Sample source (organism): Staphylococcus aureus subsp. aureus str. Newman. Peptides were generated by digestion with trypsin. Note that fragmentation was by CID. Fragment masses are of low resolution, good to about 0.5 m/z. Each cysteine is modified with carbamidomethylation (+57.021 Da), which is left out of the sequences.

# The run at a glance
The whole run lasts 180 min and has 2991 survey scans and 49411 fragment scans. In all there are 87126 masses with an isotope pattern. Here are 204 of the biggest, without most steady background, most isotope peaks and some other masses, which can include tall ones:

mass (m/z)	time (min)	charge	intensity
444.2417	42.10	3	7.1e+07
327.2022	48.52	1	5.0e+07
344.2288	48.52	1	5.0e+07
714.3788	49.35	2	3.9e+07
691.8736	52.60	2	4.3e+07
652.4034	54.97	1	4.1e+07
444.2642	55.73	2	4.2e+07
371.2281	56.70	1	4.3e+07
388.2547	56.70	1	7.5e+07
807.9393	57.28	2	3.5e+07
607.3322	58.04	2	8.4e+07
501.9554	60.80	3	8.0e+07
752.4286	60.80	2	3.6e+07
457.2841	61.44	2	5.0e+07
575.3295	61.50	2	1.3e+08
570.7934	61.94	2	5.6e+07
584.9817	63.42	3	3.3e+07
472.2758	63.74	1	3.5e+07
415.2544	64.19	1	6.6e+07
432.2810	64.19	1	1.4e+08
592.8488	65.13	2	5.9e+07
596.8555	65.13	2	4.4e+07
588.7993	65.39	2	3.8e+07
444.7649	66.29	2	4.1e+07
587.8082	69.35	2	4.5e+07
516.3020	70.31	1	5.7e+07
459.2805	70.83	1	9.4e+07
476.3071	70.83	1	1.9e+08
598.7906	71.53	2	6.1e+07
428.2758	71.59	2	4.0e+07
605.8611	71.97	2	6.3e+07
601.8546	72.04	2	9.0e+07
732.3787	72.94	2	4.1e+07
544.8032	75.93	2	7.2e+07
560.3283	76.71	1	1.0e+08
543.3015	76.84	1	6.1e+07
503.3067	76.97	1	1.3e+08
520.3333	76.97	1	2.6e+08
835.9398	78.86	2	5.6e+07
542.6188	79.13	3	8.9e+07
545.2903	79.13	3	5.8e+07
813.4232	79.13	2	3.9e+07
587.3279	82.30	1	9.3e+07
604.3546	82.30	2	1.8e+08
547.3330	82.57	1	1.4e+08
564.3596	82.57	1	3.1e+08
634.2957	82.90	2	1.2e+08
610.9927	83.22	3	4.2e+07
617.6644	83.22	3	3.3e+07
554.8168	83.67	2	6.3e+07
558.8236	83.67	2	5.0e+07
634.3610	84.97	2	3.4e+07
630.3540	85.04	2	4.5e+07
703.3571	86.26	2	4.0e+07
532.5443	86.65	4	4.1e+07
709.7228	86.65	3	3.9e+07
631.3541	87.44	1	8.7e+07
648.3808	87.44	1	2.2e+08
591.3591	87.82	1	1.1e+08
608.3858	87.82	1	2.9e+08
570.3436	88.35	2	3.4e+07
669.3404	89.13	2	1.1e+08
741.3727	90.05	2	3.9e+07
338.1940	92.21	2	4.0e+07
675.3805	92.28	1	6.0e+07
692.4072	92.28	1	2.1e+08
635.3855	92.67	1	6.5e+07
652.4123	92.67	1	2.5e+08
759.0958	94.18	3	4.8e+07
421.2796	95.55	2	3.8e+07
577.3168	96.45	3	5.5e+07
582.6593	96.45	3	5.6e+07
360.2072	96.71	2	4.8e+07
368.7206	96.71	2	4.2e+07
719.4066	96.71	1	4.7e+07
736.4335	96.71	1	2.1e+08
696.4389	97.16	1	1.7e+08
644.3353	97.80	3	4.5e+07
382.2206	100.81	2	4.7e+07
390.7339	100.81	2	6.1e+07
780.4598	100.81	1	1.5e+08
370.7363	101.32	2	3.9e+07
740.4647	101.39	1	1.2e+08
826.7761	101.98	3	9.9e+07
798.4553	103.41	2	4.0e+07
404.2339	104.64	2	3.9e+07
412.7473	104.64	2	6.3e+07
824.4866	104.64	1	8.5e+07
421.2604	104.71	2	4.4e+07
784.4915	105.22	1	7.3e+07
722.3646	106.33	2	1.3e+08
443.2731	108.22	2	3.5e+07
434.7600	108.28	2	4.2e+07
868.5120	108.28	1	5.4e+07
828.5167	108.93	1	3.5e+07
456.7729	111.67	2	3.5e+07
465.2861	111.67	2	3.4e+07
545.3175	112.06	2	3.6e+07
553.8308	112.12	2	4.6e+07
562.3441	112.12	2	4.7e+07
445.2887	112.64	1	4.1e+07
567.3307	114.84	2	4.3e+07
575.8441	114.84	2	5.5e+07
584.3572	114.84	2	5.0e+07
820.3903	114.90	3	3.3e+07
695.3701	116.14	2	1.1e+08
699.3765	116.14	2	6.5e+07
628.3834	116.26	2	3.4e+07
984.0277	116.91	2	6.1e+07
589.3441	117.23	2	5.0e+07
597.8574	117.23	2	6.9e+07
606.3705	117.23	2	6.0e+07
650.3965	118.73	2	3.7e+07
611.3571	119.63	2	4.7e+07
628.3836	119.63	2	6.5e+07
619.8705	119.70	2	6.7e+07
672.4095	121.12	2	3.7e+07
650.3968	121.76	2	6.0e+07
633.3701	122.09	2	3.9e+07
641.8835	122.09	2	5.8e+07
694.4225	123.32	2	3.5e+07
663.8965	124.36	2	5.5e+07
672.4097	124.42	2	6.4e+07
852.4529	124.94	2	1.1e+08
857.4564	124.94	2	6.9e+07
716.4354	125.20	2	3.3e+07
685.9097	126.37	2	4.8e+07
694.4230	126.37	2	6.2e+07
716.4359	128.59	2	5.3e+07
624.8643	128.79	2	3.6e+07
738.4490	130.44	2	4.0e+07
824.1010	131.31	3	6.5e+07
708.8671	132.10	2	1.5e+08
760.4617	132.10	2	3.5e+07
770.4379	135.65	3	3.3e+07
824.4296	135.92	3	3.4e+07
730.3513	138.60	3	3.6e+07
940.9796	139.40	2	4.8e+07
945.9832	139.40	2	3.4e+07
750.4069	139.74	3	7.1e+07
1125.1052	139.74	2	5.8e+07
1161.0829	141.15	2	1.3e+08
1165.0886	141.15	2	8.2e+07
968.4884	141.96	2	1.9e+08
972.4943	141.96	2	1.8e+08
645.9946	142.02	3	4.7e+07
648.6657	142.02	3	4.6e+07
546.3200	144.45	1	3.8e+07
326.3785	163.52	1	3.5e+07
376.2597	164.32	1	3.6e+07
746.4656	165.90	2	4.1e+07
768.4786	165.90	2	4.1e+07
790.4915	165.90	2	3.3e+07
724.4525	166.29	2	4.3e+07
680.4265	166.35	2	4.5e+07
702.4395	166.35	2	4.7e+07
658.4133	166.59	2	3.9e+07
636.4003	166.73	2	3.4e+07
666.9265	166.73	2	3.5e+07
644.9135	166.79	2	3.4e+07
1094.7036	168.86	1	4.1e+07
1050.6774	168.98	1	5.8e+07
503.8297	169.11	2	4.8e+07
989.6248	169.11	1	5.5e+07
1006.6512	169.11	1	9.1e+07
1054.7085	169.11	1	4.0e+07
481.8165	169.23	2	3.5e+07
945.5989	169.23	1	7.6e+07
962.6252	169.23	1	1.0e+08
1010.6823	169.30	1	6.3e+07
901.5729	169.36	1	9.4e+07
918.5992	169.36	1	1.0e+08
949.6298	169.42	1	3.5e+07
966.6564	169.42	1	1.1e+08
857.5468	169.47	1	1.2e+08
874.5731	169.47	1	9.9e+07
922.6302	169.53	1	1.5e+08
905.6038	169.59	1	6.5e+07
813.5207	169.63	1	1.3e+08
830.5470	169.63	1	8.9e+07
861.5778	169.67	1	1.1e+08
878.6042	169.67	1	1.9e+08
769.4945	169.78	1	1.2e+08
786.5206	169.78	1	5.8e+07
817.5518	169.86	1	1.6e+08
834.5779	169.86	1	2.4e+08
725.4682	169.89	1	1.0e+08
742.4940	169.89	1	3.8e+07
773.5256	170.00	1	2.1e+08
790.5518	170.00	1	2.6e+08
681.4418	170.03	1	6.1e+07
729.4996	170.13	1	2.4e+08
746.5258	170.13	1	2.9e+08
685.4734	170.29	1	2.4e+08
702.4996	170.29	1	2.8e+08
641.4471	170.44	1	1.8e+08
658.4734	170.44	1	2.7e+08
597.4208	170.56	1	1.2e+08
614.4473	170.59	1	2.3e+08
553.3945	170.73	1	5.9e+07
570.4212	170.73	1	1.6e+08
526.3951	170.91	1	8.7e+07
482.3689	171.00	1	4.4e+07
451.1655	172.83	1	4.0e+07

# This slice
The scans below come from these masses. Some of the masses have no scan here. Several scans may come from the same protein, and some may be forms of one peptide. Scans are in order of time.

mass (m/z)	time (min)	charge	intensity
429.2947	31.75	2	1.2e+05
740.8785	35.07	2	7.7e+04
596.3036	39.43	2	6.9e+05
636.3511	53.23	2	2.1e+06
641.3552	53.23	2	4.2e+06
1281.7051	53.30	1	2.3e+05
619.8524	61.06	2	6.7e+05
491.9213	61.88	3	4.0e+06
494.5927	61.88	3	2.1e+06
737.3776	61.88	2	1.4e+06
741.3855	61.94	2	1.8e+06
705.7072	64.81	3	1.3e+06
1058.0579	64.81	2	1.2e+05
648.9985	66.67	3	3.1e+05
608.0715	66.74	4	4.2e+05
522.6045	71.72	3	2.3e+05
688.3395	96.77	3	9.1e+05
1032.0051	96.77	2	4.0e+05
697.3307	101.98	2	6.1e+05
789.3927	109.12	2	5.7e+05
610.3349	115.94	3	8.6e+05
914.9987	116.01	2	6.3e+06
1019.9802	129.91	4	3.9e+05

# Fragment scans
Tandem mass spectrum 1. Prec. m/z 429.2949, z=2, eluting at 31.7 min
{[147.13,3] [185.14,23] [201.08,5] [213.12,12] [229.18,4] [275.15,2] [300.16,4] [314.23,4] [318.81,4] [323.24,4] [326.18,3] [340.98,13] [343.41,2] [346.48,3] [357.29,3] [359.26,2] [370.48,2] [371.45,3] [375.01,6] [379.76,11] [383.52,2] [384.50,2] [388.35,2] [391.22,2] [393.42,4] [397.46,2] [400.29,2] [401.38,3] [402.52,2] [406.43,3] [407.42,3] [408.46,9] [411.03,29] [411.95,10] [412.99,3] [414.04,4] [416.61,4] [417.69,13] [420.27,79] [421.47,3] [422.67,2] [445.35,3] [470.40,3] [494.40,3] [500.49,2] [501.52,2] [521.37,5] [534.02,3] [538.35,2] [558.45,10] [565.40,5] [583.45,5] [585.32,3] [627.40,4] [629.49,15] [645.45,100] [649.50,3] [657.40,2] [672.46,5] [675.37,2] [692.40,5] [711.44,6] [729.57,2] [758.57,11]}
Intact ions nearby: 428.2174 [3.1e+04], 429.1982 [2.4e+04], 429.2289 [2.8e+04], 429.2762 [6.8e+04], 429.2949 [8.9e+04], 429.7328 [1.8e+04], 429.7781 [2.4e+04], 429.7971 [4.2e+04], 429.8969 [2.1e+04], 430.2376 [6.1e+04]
Top hit: VLSGLIKK
Estimated confidence: firm
Protein: Malonyl CoA-acyl carrier protein transacylase (fabD, Q93QD4)
Peak assignments: y1 (147.13) | a2 (185.14) | b2 (213.12) | y2 (275.15) | b3 (300.16) | b4 (357.29) | y7++ (379.76) | y3 (388.35) | parent-H2O++ (420.27) | b5 (470.40) | y5 (558.45) | b6-H2O (565.40) | b6 (583.45) | y6-H2O (627.40) | y6 (645.45) | b7 (711.44) | y7 (758.57)

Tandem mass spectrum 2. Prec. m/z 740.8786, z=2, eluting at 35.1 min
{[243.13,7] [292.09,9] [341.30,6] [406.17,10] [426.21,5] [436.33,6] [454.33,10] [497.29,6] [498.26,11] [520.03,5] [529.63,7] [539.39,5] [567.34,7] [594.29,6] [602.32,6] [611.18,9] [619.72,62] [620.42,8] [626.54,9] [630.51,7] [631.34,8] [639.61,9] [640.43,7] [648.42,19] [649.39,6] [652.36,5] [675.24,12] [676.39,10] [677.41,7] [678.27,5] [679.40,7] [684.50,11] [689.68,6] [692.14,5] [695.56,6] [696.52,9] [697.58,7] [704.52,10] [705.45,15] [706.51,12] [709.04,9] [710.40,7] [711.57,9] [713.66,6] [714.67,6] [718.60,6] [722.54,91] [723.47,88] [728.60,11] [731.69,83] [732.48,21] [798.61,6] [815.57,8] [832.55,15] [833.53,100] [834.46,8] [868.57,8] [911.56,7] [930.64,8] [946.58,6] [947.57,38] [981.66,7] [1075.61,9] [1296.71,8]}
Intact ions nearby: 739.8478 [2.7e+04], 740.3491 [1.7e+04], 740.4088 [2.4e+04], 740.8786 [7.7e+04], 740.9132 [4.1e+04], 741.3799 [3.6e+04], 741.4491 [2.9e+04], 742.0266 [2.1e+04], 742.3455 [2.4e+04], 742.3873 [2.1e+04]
Top hit: LEYQNPGGSVK(+8)DR(+10)
Estimated confidence: firm
Protein: Cysteine synthase (cysK, P63870)
Peak assignments: b2 (243.13) | b3 (406.17) | y3 (436.33) | y11++ (619.72) | a5 (620.42) | b5-H2O (630.51) | b5-NH3 (631.34) | b5 (648.42) | b5 iso1 (649.39) | y6 (679.40) | y12++ (684.50) | y7-H2O (718.60) | parent-H2O++ (731.69) | y8-H2O (815.57) | y8 (833.53) | y8 iso1 (834.46) | y9-NH3 (930.64) | b9 (946.58) | y9 (947.57) | y10 (1075.61) | b12 (1296.71)

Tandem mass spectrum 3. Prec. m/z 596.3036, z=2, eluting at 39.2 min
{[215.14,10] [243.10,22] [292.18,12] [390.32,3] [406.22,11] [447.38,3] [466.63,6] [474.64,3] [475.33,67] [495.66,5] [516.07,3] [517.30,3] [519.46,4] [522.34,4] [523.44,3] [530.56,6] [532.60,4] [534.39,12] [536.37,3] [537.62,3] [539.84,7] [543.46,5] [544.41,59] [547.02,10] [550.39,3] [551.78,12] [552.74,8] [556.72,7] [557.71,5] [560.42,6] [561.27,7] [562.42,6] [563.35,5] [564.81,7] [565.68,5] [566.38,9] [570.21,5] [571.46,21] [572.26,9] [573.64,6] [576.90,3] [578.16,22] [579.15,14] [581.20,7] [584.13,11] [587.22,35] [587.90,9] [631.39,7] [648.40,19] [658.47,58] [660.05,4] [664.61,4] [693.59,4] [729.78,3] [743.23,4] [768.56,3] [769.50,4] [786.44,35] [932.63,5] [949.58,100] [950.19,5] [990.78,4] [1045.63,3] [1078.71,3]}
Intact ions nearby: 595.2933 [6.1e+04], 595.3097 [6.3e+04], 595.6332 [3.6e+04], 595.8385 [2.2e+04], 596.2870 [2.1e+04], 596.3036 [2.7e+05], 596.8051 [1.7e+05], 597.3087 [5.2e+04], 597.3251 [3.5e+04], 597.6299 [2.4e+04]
Compared with scan 2, the neutral mass is about 289.15 Da lighter. Shared peaks include that scan's b2, b3 and b5. Shifted by that mass, divided by the ion's charge: that scan's y6 to 390.32 (y4 here), y8 to 544.41 (y6 here), y9 to 658.47 (y7 here), y10 to 786.44 (y8 here), y11++ to 475.33 (y9++ here).
Top hit: LEYQNPGGSVK
Estimated confidence: firm
Protein: Cysteine synthase (cysK, P63870)
Peak assignments: a2 (215.14) | b2 (243.10) | y4 (390.32) | b3 (406.22) | y5 (447.38) | y9++ (475.33) | b4 (534.39) | y10++ (539.84) | y6 (544.41) | parent-H2O++ (587.22) | b5-NH3 (631.39) | b5 (648.40) | y7 (658.47) | y8-H2O (768.56) | y8-NH3 (769.50) | y8 (786.44) | y9-NH3 (932.63) | y9 (949.58) | b10 (1045.63) | y10 (1078.71)

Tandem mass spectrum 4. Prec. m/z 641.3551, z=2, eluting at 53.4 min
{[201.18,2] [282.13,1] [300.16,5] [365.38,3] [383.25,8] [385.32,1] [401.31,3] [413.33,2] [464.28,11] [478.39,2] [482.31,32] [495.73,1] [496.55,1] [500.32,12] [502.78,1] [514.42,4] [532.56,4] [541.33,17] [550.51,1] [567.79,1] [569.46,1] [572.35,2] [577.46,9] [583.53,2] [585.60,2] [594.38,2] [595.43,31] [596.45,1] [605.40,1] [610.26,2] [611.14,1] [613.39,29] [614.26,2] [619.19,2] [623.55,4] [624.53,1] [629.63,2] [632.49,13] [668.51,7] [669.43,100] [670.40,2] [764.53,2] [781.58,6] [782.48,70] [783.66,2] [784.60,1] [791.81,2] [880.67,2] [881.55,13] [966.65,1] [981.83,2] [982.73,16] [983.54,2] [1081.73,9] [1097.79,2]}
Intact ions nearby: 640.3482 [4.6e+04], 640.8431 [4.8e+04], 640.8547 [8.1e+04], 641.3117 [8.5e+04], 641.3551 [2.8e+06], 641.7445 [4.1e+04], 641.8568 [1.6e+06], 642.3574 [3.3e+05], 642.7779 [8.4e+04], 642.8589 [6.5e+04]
Top hit: TVVTVLPSNGER(+10)
Estimated confidence: firm
Protein: Cysteine synthase (cysK, P63870)
Peak assignments: b3 (300.16) | b4-H2O (383.25) | b4 (401.31) | b5-H2O (482.31) | b5 (500.32) | y10-H2O++ (532.56) | y10++ (541.33) | b6-H2O (595.43) | b6-H2O iso1 (596.45) | b6 (613.39) | b6 iso1 (614.26) | parent-H2O++ (632.49) | y6 (669.43) | y6 iso1 (670.40) | y7-H2O (764.53) | y7 (782.48) | y7 iso1 (783.66) | y8 (881.55) | y9 (982.73) | y9 iso1 (983.54) | y10 (1081.73)

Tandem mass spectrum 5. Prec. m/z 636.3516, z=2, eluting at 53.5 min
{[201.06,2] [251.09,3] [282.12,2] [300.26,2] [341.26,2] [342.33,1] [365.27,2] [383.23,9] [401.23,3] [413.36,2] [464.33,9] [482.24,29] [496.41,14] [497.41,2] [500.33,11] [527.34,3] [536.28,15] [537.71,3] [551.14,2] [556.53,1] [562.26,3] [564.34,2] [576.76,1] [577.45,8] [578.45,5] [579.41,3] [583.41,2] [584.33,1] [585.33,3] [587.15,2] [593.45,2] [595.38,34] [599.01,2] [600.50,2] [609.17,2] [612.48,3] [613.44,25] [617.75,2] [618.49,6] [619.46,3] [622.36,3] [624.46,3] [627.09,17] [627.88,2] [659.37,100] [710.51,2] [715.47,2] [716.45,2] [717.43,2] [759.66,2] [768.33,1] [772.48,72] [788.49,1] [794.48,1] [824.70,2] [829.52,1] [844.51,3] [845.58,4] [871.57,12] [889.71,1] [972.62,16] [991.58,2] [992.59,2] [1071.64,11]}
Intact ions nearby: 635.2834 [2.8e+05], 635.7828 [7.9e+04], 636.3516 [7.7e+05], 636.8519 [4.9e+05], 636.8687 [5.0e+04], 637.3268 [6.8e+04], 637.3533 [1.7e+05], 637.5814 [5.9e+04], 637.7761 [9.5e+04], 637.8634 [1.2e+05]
Relative to scan 4, this peptide measures about 10.01 Da lighter. The peaks in common include scan 4's b4, b5 and b6. Moved by the same mass: scan 4's y6 to 659.37, y7 to 772.48, y8 to 871.57, y9 to 972.62, y10 to 1071.64.
Top hit: TVVTVLPSNGER
Estimated confidence: firm
Protein: Cysteine synthase (cysK, P63870)
Peak assignments: b3-H2O (282.12) | b4-H2O (383.23) | b4 (401.23) | b5-H2O (482.24) | b5 (500.33) | y10-H2O++ (527.34) | y10++ (536.28) | y5 (562.26) | b6-H2O (595.38) | b6 (613.44) | y6 (659.37) | b7 (710.51) | y7 (772.48) | y8 (871.57) | y9 (972.62) | y10 (1071.64)

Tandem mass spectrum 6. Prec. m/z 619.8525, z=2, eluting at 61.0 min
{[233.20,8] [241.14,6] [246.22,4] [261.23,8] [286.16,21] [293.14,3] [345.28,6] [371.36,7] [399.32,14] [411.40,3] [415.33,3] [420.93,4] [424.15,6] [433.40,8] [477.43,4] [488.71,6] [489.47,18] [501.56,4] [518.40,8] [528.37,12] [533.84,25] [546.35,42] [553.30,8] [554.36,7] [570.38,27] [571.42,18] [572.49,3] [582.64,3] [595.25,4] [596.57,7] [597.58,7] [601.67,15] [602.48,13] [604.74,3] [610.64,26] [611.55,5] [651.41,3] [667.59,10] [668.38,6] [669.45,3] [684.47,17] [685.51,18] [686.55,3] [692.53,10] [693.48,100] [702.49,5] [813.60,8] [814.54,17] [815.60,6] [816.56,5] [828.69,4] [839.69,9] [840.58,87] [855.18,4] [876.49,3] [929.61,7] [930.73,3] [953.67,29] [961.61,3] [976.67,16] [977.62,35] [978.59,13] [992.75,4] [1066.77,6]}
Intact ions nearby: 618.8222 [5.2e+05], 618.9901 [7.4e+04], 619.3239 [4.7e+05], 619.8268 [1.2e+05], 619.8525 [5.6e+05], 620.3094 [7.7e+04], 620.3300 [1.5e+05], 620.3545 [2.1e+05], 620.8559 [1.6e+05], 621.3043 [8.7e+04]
Top hit: TAIIFPGQGAQK(+8)
Estimated confidence: firm
Protein: Malonyl CoA-acyl carrier protein transacylase (fabD, Q93QD4)
Peak assignments: b3 (286.16) | a4 (371.36) | b4 (399.32) | y4 (411.40) | y8++ (420.93) | y9++ (477.43) | a5 (518.40) | b5-H2O (528.37) | y10++ (533.84) | b5 (546.35) | y7 (693.48) | b8 (828.69) | y8 (840.58) | y9 (953.67)

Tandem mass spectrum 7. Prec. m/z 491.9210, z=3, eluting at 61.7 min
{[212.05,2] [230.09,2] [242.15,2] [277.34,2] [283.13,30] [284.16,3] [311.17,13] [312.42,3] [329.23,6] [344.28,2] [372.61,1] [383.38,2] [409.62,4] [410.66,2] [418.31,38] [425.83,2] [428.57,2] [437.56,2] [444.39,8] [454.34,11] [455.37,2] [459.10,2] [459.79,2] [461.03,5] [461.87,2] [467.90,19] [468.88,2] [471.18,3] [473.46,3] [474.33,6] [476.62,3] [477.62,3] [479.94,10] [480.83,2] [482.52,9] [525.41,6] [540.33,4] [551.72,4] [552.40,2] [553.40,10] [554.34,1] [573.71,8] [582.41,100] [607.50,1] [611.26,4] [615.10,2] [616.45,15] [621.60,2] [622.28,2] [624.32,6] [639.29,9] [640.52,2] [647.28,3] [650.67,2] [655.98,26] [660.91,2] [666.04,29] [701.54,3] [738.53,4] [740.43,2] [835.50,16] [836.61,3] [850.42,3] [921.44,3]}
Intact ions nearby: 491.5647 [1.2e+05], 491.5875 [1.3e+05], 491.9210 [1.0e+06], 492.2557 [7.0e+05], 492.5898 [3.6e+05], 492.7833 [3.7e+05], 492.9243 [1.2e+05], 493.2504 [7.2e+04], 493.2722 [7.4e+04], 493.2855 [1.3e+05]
Top hit: YFNDVPNAVAHVK
Estimated confidence: firm
Protein: Ribosome hibernation promotion factor (hpf, Q99VM3)
Peak assignments: y5++ (277.34) | a2 (283.13) | b2 (311.17) | y8++ (418.31) | y4 (454.34) | y4 iso1 (455.37) | y9++ (467.90) | y10++ (525.41) | b4 (540.33) | y5 (553.40) | y5 iso1 (554.34) | y11++ (582.41) | b5-NH3 (622.28) | y6 (624.32) | b5 (639.29) | y7 (738.53) | y8 (835.50) | y8 iso1 (836.61) | b7 (850.42) | b8 (921.44)

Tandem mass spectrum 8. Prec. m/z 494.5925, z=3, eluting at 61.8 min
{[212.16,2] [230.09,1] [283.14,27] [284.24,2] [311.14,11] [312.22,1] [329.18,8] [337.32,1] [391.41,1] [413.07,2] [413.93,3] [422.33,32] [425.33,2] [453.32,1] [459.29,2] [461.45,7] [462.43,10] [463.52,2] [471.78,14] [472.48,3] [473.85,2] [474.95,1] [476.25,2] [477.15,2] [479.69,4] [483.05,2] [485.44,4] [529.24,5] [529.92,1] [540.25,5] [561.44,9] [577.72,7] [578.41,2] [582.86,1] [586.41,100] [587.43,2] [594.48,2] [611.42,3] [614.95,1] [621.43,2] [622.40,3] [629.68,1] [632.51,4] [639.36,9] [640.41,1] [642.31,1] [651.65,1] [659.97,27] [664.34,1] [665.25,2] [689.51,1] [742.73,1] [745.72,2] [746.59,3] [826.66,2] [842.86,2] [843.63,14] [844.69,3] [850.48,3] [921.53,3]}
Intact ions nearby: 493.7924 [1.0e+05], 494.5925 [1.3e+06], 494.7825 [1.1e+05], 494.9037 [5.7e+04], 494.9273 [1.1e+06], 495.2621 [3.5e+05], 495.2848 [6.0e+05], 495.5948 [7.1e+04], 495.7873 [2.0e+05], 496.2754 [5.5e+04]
Relative to scan 7, the neutral mass is about 8.01 Da heavier. Recurring here: scan 7's b2, b4, b5, b7 and b8. Moved by the same mass: scan 7's y4 to 462.43, y5 to 561.44, y6 to 632.51, y7 to 746.59, y8 to 843.63.
Top hit: YFNDVPNAVAHVK(+8)
Estimated confidence: firm
Protein: Ribosome hibernation promotion factor (hpf, Q99VM3)
Peak assignments: a2 (283.14) | b2 (311.14) | y8++ (422.33) | b3 (425.33) | b8++ (461.45) | y4 (462.43) | y4 iso1 (463.52) | y9++ (471.78) | b4 (540.25) | y5 (561.44) | y11++ (586.41) | a5 (611.42) | b5-NH3 (622.40) | y6 (632.51) | b5 (639.36) | b5 iso1 (640.41) | y12++ (659.97) | y7 (746.59) | y8 (843.63) | y8 iso1 (844.69) | b7 (850.48) | b8 (921.53)

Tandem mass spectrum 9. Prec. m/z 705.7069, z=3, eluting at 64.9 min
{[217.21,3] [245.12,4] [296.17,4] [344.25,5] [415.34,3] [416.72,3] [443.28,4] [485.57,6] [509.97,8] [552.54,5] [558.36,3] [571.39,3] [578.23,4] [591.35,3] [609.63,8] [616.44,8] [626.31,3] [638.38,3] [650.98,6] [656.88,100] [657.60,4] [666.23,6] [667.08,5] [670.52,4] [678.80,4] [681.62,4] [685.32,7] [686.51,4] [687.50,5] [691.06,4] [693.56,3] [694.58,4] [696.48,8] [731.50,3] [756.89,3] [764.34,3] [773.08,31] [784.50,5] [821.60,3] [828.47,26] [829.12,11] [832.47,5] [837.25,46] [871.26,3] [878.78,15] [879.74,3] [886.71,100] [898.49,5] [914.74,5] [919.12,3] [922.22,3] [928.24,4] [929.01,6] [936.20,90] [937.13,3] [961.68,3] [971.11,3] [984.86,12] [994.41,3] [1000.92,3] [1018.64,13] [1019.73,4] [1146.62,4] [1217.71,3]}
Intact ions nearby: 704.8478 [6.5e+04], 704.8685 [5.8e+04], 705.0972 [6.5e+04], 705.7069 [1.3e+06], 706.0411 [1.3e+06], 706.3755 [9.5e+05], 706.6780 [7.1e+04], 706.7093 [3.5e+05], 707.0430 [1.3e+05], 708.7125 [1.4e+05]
Top hit: FPVVQNVNAQGETDKEVIK
Estimated confidence: firm
Protein: Malonyl CoA-acyl carrier protein transacylase (fabD, Q93QD4)
Peak assignments: a2 (217.21) | b2 (245.12) | b3 (344.25) | a4 (415.34) | y7++ (416.72) | b4 (443.28) | y9++ (509.97) | b5 (571.39) | y5 (616.44) | y18+++ (656.88) | b6 (685.32) | b6 iso1 (686.51) | y6 (731.50) | y14++ (773.08) | b7 (784.50) | y7 (832.47) | y15++ (837.25) | b16++ (878.78) | y16++ (886.71) | b8 (898.49) | y17++ (936.20) | y8 (961.68) | y18++ or b18++ (984.86) | y9 (1018.64) | y9 iso1 (1019.73) | y10 (1146.62) | y11 (1217.71)

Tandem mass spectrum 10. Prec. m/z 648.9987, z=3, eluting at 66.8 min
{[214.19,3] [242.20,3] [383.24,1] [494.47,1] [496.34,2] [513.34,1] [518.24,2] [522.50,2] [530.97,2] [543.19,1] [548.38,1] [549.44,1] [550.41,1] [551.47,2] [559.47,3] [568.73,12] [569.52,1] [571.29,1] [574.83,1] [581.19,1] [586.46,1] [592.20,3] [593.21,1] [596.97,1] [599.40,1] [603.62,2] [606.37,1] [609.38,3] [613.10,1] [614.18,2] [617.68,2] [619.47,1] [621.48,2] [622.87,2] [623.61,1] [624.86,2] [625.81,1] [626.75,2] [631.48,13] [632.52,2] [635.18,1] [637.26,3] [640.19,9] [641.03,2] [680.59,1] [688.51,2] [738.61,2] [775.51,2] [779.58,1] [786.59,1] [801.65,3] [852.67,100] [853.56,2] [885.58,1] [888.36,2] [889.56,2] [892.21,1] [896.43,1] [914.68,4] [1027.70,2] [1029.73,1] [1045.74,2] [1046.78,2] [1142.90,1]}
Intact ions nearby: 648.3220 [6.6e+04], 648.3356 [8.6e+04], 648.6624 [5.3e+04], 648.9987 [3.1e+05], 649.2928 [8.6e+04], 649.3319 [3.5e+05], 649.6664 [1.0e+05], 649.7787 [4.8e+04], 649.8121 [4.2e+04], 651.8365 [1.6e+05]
Top hit: SPGMPPGANTINPAVIEGGR(+10)
Estimated confidence: speculative
Protein: Acetylornithine deacetylase (CV021_09205, A0A7Z1N397), if the peptide is right
Peak assignments: a3 (214.19) | y11++ (568.73) | y6 (640.19) | y6 iso1 (641.03) | y17++ or b18++ (852.67)

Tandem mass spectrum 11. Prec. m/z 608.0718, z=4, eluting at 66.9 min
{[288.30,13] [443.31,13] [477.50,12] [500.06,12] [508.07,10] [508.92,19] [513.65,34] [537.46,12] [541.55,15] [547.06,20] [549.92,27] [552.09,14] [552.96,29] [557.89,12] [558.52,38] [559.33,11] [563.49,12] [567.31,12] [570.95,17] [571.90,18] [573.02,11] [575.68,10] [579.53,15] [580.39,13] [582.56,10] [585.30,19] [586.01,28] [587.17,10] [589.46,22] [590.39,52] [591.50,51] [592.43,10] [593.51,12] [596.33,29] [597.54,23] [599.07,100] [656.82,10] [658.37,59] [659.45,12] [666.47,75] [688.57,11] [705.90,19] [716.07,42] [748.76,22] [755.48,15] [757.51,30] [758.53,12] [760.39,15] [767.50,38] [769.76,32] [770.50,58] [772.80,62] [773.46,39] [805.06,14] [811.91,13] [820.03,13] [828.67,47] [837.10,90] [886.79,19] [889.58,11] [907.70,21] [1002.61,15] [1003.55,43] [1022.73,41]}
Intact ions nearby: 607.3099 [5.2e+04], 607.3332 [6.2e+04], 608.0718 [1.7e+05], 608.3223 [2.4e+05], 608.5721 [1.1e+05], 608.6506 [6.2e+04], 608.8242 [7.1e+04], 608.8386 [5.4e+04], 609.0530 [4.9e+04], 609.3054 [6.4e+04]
Against scan 9, this peptide measures about 314.16 Da heavier. Shared peaks include that scan's y14++, y15++ and y16++. Shifted by that mass: scan 9's b3 to 658.37 (b6 here), b4 to 757.51 (b7 here).
Top hit: DAKFPVVQNVNAQGETDKEVIK
Estimated confidence: good
Protein: Malonyl CoA-acyl carrier protein transacylase (fabD, Q93QD4)
Peak assignments: b8++ (443.31) | b10++ (549.92) | y15+++ (558.52) | b6 (658.37) | b6 iso1 (659.45) | y12++ (666.47) | y13++ (716.07) | b7 (757.51) | b7 iso1 (758.53) | y14++ (772.80) | y15++ (837.10) | y16++ (886.79) | b17++ (907.70)

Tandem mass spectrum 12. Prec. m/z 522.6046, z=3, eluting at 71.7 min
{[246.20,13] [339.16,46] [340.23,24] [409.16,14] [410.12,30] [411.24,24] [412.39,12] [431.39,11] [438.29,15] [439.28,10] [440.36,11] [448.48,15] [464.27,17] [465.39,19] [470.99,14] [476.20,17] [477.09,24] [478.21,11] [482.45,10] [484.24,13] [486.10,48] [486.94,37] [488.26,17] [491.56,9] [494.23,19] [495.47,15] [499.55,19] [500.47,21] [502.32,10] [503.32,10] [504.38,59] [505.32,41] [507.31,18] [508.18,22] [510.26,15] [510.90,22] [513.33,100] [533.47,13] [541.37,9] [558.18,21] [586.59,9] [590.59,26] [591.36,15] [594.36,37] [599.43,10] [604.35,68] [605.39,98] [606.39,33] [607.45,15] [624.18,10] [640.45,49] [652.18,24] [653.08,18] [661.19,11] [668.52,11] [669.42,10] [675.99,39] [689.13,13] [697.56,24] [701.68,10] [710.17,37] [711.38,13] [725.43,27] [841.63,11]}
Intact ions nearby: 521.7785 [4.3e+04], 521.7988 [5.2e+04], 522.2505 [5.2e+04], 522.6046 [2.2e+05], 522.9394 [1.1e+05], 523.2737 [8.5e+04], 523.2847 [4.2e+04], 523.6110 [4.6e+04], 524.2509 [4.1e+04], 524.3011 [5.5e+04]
Top hit: KEDIINQMYQGVK
Estimated confidence: good
Protein: Dihydrolipoyl dehydrogenase (lpdA, A0A0H3K8R2)
Peak assignments: y2 (246.20) | y4 (431.39) | y8++ (484.24) | b4 (486.10) | y5 (594.36) | b5 (599.43) | b11++ (661.19) | y6 (725.43)

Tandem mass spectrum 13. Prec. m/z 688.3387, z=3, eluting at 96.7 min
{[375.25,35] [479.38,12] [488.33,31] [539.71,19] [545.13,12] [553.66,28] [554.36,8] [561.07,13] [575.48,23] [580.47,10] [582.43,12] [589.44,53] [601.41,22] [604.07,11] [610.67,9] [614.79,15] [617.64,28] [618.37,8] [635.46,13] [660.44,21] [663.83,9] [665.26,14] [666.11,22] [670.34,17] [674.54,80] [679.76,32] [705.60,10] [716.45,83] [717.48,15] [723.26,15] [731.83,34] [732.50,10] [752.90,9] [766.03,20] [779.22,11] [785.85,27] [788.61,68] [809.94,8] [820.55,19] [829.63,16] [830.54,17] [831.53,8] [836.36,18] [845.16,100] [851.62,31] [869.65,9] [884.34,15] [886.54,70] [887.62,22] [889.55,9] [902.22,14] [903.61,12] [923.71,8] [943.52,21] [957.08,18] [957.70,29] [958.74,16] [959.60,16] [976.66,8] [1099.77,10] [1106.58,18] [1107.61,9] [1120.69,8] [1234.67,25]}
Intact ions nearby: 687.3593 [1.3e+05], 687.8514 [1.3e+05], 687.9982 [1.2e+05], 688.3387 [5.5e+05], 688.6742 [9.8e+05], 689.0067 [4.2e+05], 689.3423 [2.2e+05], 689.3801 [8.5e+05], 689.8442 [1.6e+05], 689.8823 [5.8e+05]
Top hit: AEERNDDLYAGIDLINNK
Estimated confidence: firm
Protein: Ribosome hibernation promotion factor (hpf, Q99VM3)
Peak assignments: y3 (375.25) | y9++ (479.38) | y4 (488.33) | y10++ (561.07) | b10-H2O++ (580.47) | b10++ (589.44) | y5 (601.41) | y11++ or b11++ (617.64) | b12++ (674.54) | y6 (716.45) | y6 iso1 (717.48) | b13++ (731.83) | b14++ (788.61) | y7 (829.63) | b15++ (845.16) | y8 (886.54) | y8 iso1 (887.62) | b16++ (902.22) | y16-NH3++ (923.71) | b8 (943.52) | y9 (957.70) | y9 iso1 (958.74) | b9 (1106.58) | b9 iso1 (1107.61) | y10 (1120.69) | b11 (1234.67)

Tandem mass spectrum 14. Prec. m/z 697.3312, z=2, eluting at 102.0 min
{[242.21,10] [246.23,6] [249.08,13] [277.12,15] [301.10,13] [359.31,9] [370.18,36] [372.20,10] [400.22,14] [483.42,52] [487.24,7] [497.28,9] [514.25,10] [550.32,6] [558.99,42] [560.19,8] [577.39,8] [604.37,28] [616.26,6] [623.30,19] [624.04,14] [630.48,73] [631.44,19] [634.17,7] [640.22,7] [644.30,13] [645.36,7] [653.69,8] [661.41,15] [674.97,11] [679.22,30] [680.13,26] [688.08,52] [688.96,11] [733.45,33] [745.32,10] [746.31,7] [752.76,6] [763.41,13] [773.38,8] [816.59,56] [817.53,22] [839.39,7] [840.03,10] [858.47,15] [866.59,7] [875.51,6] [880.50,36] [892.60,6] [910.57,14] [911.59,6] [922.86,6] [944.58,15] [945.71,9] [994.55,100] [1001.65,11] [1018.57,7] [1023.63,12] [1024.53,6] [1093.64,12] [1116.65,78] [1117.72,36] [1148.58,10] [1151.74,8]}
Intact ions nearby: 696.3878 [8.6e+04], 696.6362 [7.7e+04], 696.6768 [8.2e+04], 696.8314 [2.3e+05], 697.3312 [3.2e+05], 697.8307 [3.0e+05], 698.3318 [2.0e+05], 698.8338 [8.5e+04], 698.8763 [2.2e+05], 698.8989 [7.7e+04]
Top hit: DANVNFENMLAR
Estimated confidence: firm
Protein: Dihydrolipoyl dehydrogenase (lpdA, A0A0H3K8R2)
Peak assignments: y2 (246.23) | b3 (301.10) | y3 (359.31) | a4 (372.20) | b4 (400.22) | b5-NH3 (497.28) | b5 (514.25) | y5 (604.37) | b6-NH3 (644.30) | b6-NH3 iso1 (645.36) | b6 (661.41) | parent-H2O++ (688.08) | y6 (733.45) | b7-NH3 (773.38) | y7 (880.50) | y8 (994.55) | b9-NH3 (1018.57) | y9 (1093.64) | b10 (1148.58)

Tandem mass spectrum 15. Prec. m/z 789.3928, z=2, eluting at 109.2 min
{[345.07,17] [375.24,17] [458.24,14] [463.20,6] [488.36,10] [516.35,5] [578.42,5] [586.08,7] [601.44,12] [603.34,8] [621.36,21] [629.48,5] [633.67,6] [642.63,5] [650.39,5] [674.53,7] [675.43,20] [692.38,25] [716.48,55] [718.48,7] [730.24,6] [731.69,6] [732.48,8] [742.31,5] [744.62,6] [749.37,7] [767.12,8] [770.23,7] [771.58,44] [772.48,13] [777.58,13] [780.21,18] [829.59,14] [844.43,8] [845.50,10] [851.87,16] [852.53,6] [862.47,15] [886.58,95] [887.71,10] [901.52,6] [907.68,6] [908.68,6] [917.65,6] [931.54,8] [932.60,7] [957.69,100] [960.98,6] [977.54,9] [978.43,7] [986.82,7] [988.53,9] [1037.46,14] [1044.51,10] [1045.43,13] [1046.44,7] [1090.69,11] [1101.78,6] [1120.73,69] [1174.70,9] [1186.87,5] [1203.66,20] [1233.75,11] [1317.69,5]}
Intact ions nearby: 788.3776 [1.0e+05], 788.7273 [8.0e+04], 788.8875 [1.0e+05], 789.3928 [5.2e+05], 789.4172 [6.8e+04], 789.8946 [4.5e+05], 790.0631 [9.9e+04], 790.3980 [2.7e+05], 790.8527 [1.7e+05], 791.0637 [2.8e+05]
Relative to scan 13, the neutral mass is about 485.22 Da lighter. Recurring here: that scan's y3, y4, y5, y6, y7, y8, y9 and y10. Shifted by that mass: that scan's b8 to 458.24 (b4 here), b9 to 621.36 (b5 here), b11 to 749.37 (b7 here).
Top hit: NDDLYAGIDLINNK
Estimated confidence: firm
Protein: Ribosome hibernation promotion factor (hpf, Q99VM3)
Peak assignments: b3 (345.07) | y3 (375.24) | b4 (458.24) | y4 (488.36) | y5 (601.44) | b5-H2O (603.34) | b5 (621.36) | b6 (692.38) | y6 (716.48) | y13++ or b7-NH3 (732.48) | b7 (749.37) | y7 (829.59) | b8-H2O (844.43) | b8-NH3 (845.50) | b8 (862.47) | y8 (886.58) | y8 iso1 (887.71) | y9 (957.69) | b9 (977.54) | b10 (1090.69) | y10 (1120.73) | b11 (1203.66) | y11 (1233.75) | b12 (1317.69)

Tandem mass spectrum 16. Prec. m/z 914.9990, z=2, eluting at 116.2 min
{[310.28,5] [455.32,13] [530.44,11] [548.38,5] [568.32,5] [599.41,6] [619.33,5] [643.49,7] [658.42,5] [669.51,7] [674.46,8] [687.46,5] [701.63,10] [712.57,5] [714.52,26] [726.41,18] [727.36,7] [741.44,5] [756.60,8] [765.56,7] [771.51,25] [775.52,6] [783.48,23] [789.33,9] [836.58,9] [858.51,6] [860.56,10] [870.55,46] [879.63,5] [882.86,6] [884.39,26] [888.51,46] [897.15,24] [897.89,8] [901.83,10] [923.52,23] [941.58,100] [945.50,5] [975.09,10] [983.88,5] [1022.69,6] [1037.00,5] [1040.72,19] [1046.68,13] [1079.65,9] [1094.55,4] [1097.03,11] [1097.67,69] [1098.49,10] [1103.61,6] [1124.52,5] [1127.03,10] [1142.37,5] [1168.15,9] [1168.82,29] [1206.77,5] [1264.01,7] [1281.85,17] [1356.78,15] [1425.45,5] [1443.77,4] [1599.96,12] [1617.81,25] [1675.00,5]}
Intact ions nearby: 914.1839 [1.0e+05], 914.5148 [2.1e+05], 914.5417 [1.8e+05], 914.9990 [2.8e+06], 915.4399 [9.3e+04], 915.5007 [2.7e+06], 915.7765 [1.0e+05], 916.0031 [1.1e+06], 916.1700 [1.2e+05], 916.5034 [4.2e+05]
Top hit: TIDAFLAGVGTGGTLSGVGK(+8)
Estimated confidence: firm
Protein: Cysteine synthase (cysK, P63870)
Peak assignments: y5 (455.32) | b5-H2O (530.44) | b5 (548.38) | y6 (568.32) | b6-H2O (643.49) | y7 (669.51) | b7-H2O (714.52) | y8 (726.41) | y8 iso1 (727.36) | y17-H2O++ (741.44) | y9-H2O (765.56) | b8-H2O (771.51) | y9 (783.48) | b8 (789.33) | a9 (860.56) | b9-H2O (870.55) | y10 (884.39) | b9 (888.51) | y11-H2O (923.52) | y11 (941.58) | b10 (945.50) | y12-H2O (1022.69) | y12 (1040.72) | b11 (1046.68) | y13-H2O (1079.65) | y13 (1097.67) | y13 iso1 (1098.49) | b12 (1103.61) | y14 (1168.82) | y15 (1281.85) | b15-H2O (1356.78) | b16-H2O (1443.77) | b18-H2O (1599.96) | b18 (1617.81) | b19 (1675.00)

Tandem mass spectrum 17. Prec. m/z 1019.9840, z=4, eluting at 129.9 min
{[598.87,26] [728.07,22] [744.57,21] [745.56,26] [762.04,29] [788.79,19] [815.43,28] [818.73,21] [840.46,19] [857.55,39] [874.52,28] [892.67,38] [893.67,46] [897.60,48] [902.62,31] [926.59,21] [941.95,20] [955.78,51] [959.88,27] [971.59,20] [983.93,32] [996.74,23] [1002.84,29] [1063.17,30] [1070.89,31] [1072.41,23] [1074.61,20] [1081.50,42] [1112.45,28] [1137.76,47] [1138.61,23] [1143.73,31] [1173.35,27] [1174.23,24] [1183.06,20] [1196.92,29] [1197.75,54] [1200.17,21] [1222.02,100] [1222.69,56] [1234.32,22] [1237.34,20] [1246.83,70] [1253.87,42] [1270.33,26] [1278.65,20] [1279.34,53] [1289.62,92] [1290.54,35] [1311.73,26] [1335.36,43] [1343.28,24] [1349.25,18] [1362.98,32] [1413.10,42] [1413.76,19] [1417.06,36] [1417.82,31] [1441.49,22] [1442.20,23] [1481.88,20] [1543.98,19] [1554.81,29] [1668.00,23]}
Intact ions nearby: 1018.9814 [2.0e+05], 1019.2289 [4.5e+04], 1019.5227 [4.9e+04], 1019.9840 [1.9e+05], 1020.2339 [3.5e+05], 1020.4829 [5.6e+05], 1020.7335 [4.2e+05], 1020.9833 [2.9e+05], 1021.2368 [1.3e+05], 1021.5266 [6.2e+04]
Top hit: EEHGYFEPQQFENPANPEVHELTTGPELLQQFEGK(+8)
Estimated confidence: good
Protein: Cysteine synthase (cysK, P63870)
Peak assignments: y6 (744.57) | b6-H2O (745.56) | b13++ (818.73) | y7 (857.55) | b7-H2O (874.52) | b7 (892.67) | b15++ (902.62) | b16++ (959.88) | b8-H2O (971.59) | b28+++ (1074.61) | y20++ (1137.76) | y21++ (1173.35) | y10 (1196.92) | y22++ (1222.02) | y11 (1253.87) | y23++ (1278.65) | b33+++ (1289.62) | b22++ (1311.73) | y24++ (1343.28) | b24++ (1413.10) | y25++ (1417.06) | b25++ (1441.49)

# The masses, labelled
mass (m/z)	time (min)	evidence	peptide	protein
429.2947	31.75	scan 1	VLSGLIKK	fabD
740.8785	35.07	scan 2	LEYQNPGGSVK(+8)DR(+10)	cysK
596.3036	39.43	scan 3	LEYQNPGGSVK	cysK
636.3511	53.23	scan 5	TVVTVLPSNGER	cysK
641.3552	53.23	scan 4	TVVTVLPSNGER(+10)	cysK
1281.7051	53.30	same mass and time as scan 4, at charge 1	TVVTVLPSNGER(+10)	cysK
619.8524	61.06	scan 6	TAIIFPGQGAQK(+8)	fabD
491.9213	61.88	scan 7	YFNDVPNAVAHVK	hpf
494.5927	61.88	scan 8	YFNDVPNAVAHVK(+8)	hpf
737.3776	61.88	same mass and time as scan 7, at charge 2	YFNDVPNAVAHVK	hpf
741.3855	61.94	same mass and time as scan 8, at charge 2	YFNDVPNAVAHVK(+8)	hpf
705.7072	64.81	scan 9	FPVVQNVNAQGETDKEVIK	fabD
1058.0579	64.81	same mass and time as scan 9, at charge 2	FPVVQNVNAQGETDKEVIK	fabD
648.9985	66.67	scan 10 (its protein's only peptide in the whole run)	SPGMPPGANTINPAVIEGGR(+10) (only a guess)	Acetylornithine deacetylase (A0A7Z1N397), if the peptide is right (rests on one peptide)
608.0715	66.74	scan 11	DAKFPVVQNVNAQGETDKEVIK	fabD
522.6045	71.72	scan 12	KEDIINQMYQGVK	lpdA
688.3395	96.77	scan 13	AEERNDDLYAGIDLINNK	hpf
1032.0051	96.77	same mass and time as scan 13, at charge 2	AEERNDDLYAGIDLINNK	hpf
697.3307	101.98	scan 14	DANVNFENMLAR	lpdA
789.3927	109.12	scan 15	NDDLYAGIDLINNK	hpf
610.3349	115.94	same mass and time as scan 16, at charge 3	TIDAFLAGVGTGGTLSGVGK(+8)	cysK
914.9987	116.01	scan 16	TIDAFLAGVGTGGTLSGVGK(+8)	cysK
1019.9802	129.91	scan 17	EEHGYFEPQQFENPANPEVHELTTGPELLQQFEGK(+8)	cysK

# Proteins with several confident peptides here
- Scans 1, 6, 9 and 11: 4 peptides of Malonyl CoA-acyl carrier protein transacylase (fabD, Q93QD4). These scans cover residues 4-15, 221-242 and 278-285 of its 308 residues.
- Scans 2, 3, 4, 5, 16 and 17: 5 peptides of Cysteine synthase (cysK, P63870). These scans cover residues 36-48, 136-190 and 288-299 of its 310 residues.
- Scans 7, 8, 13 and 15: 3 peptides of Ribosome hibernation promotion factor (hpf, Q99VM3). These scans cover residues 31-43 and 67-84 of its 190 residues.
- Scans 12 and 14: 2 peptides of Dihydrolipoyl dehydrogenase (lpdA, A0A0H3K8R2). These scans cover residues 76-100 of its 473 residues.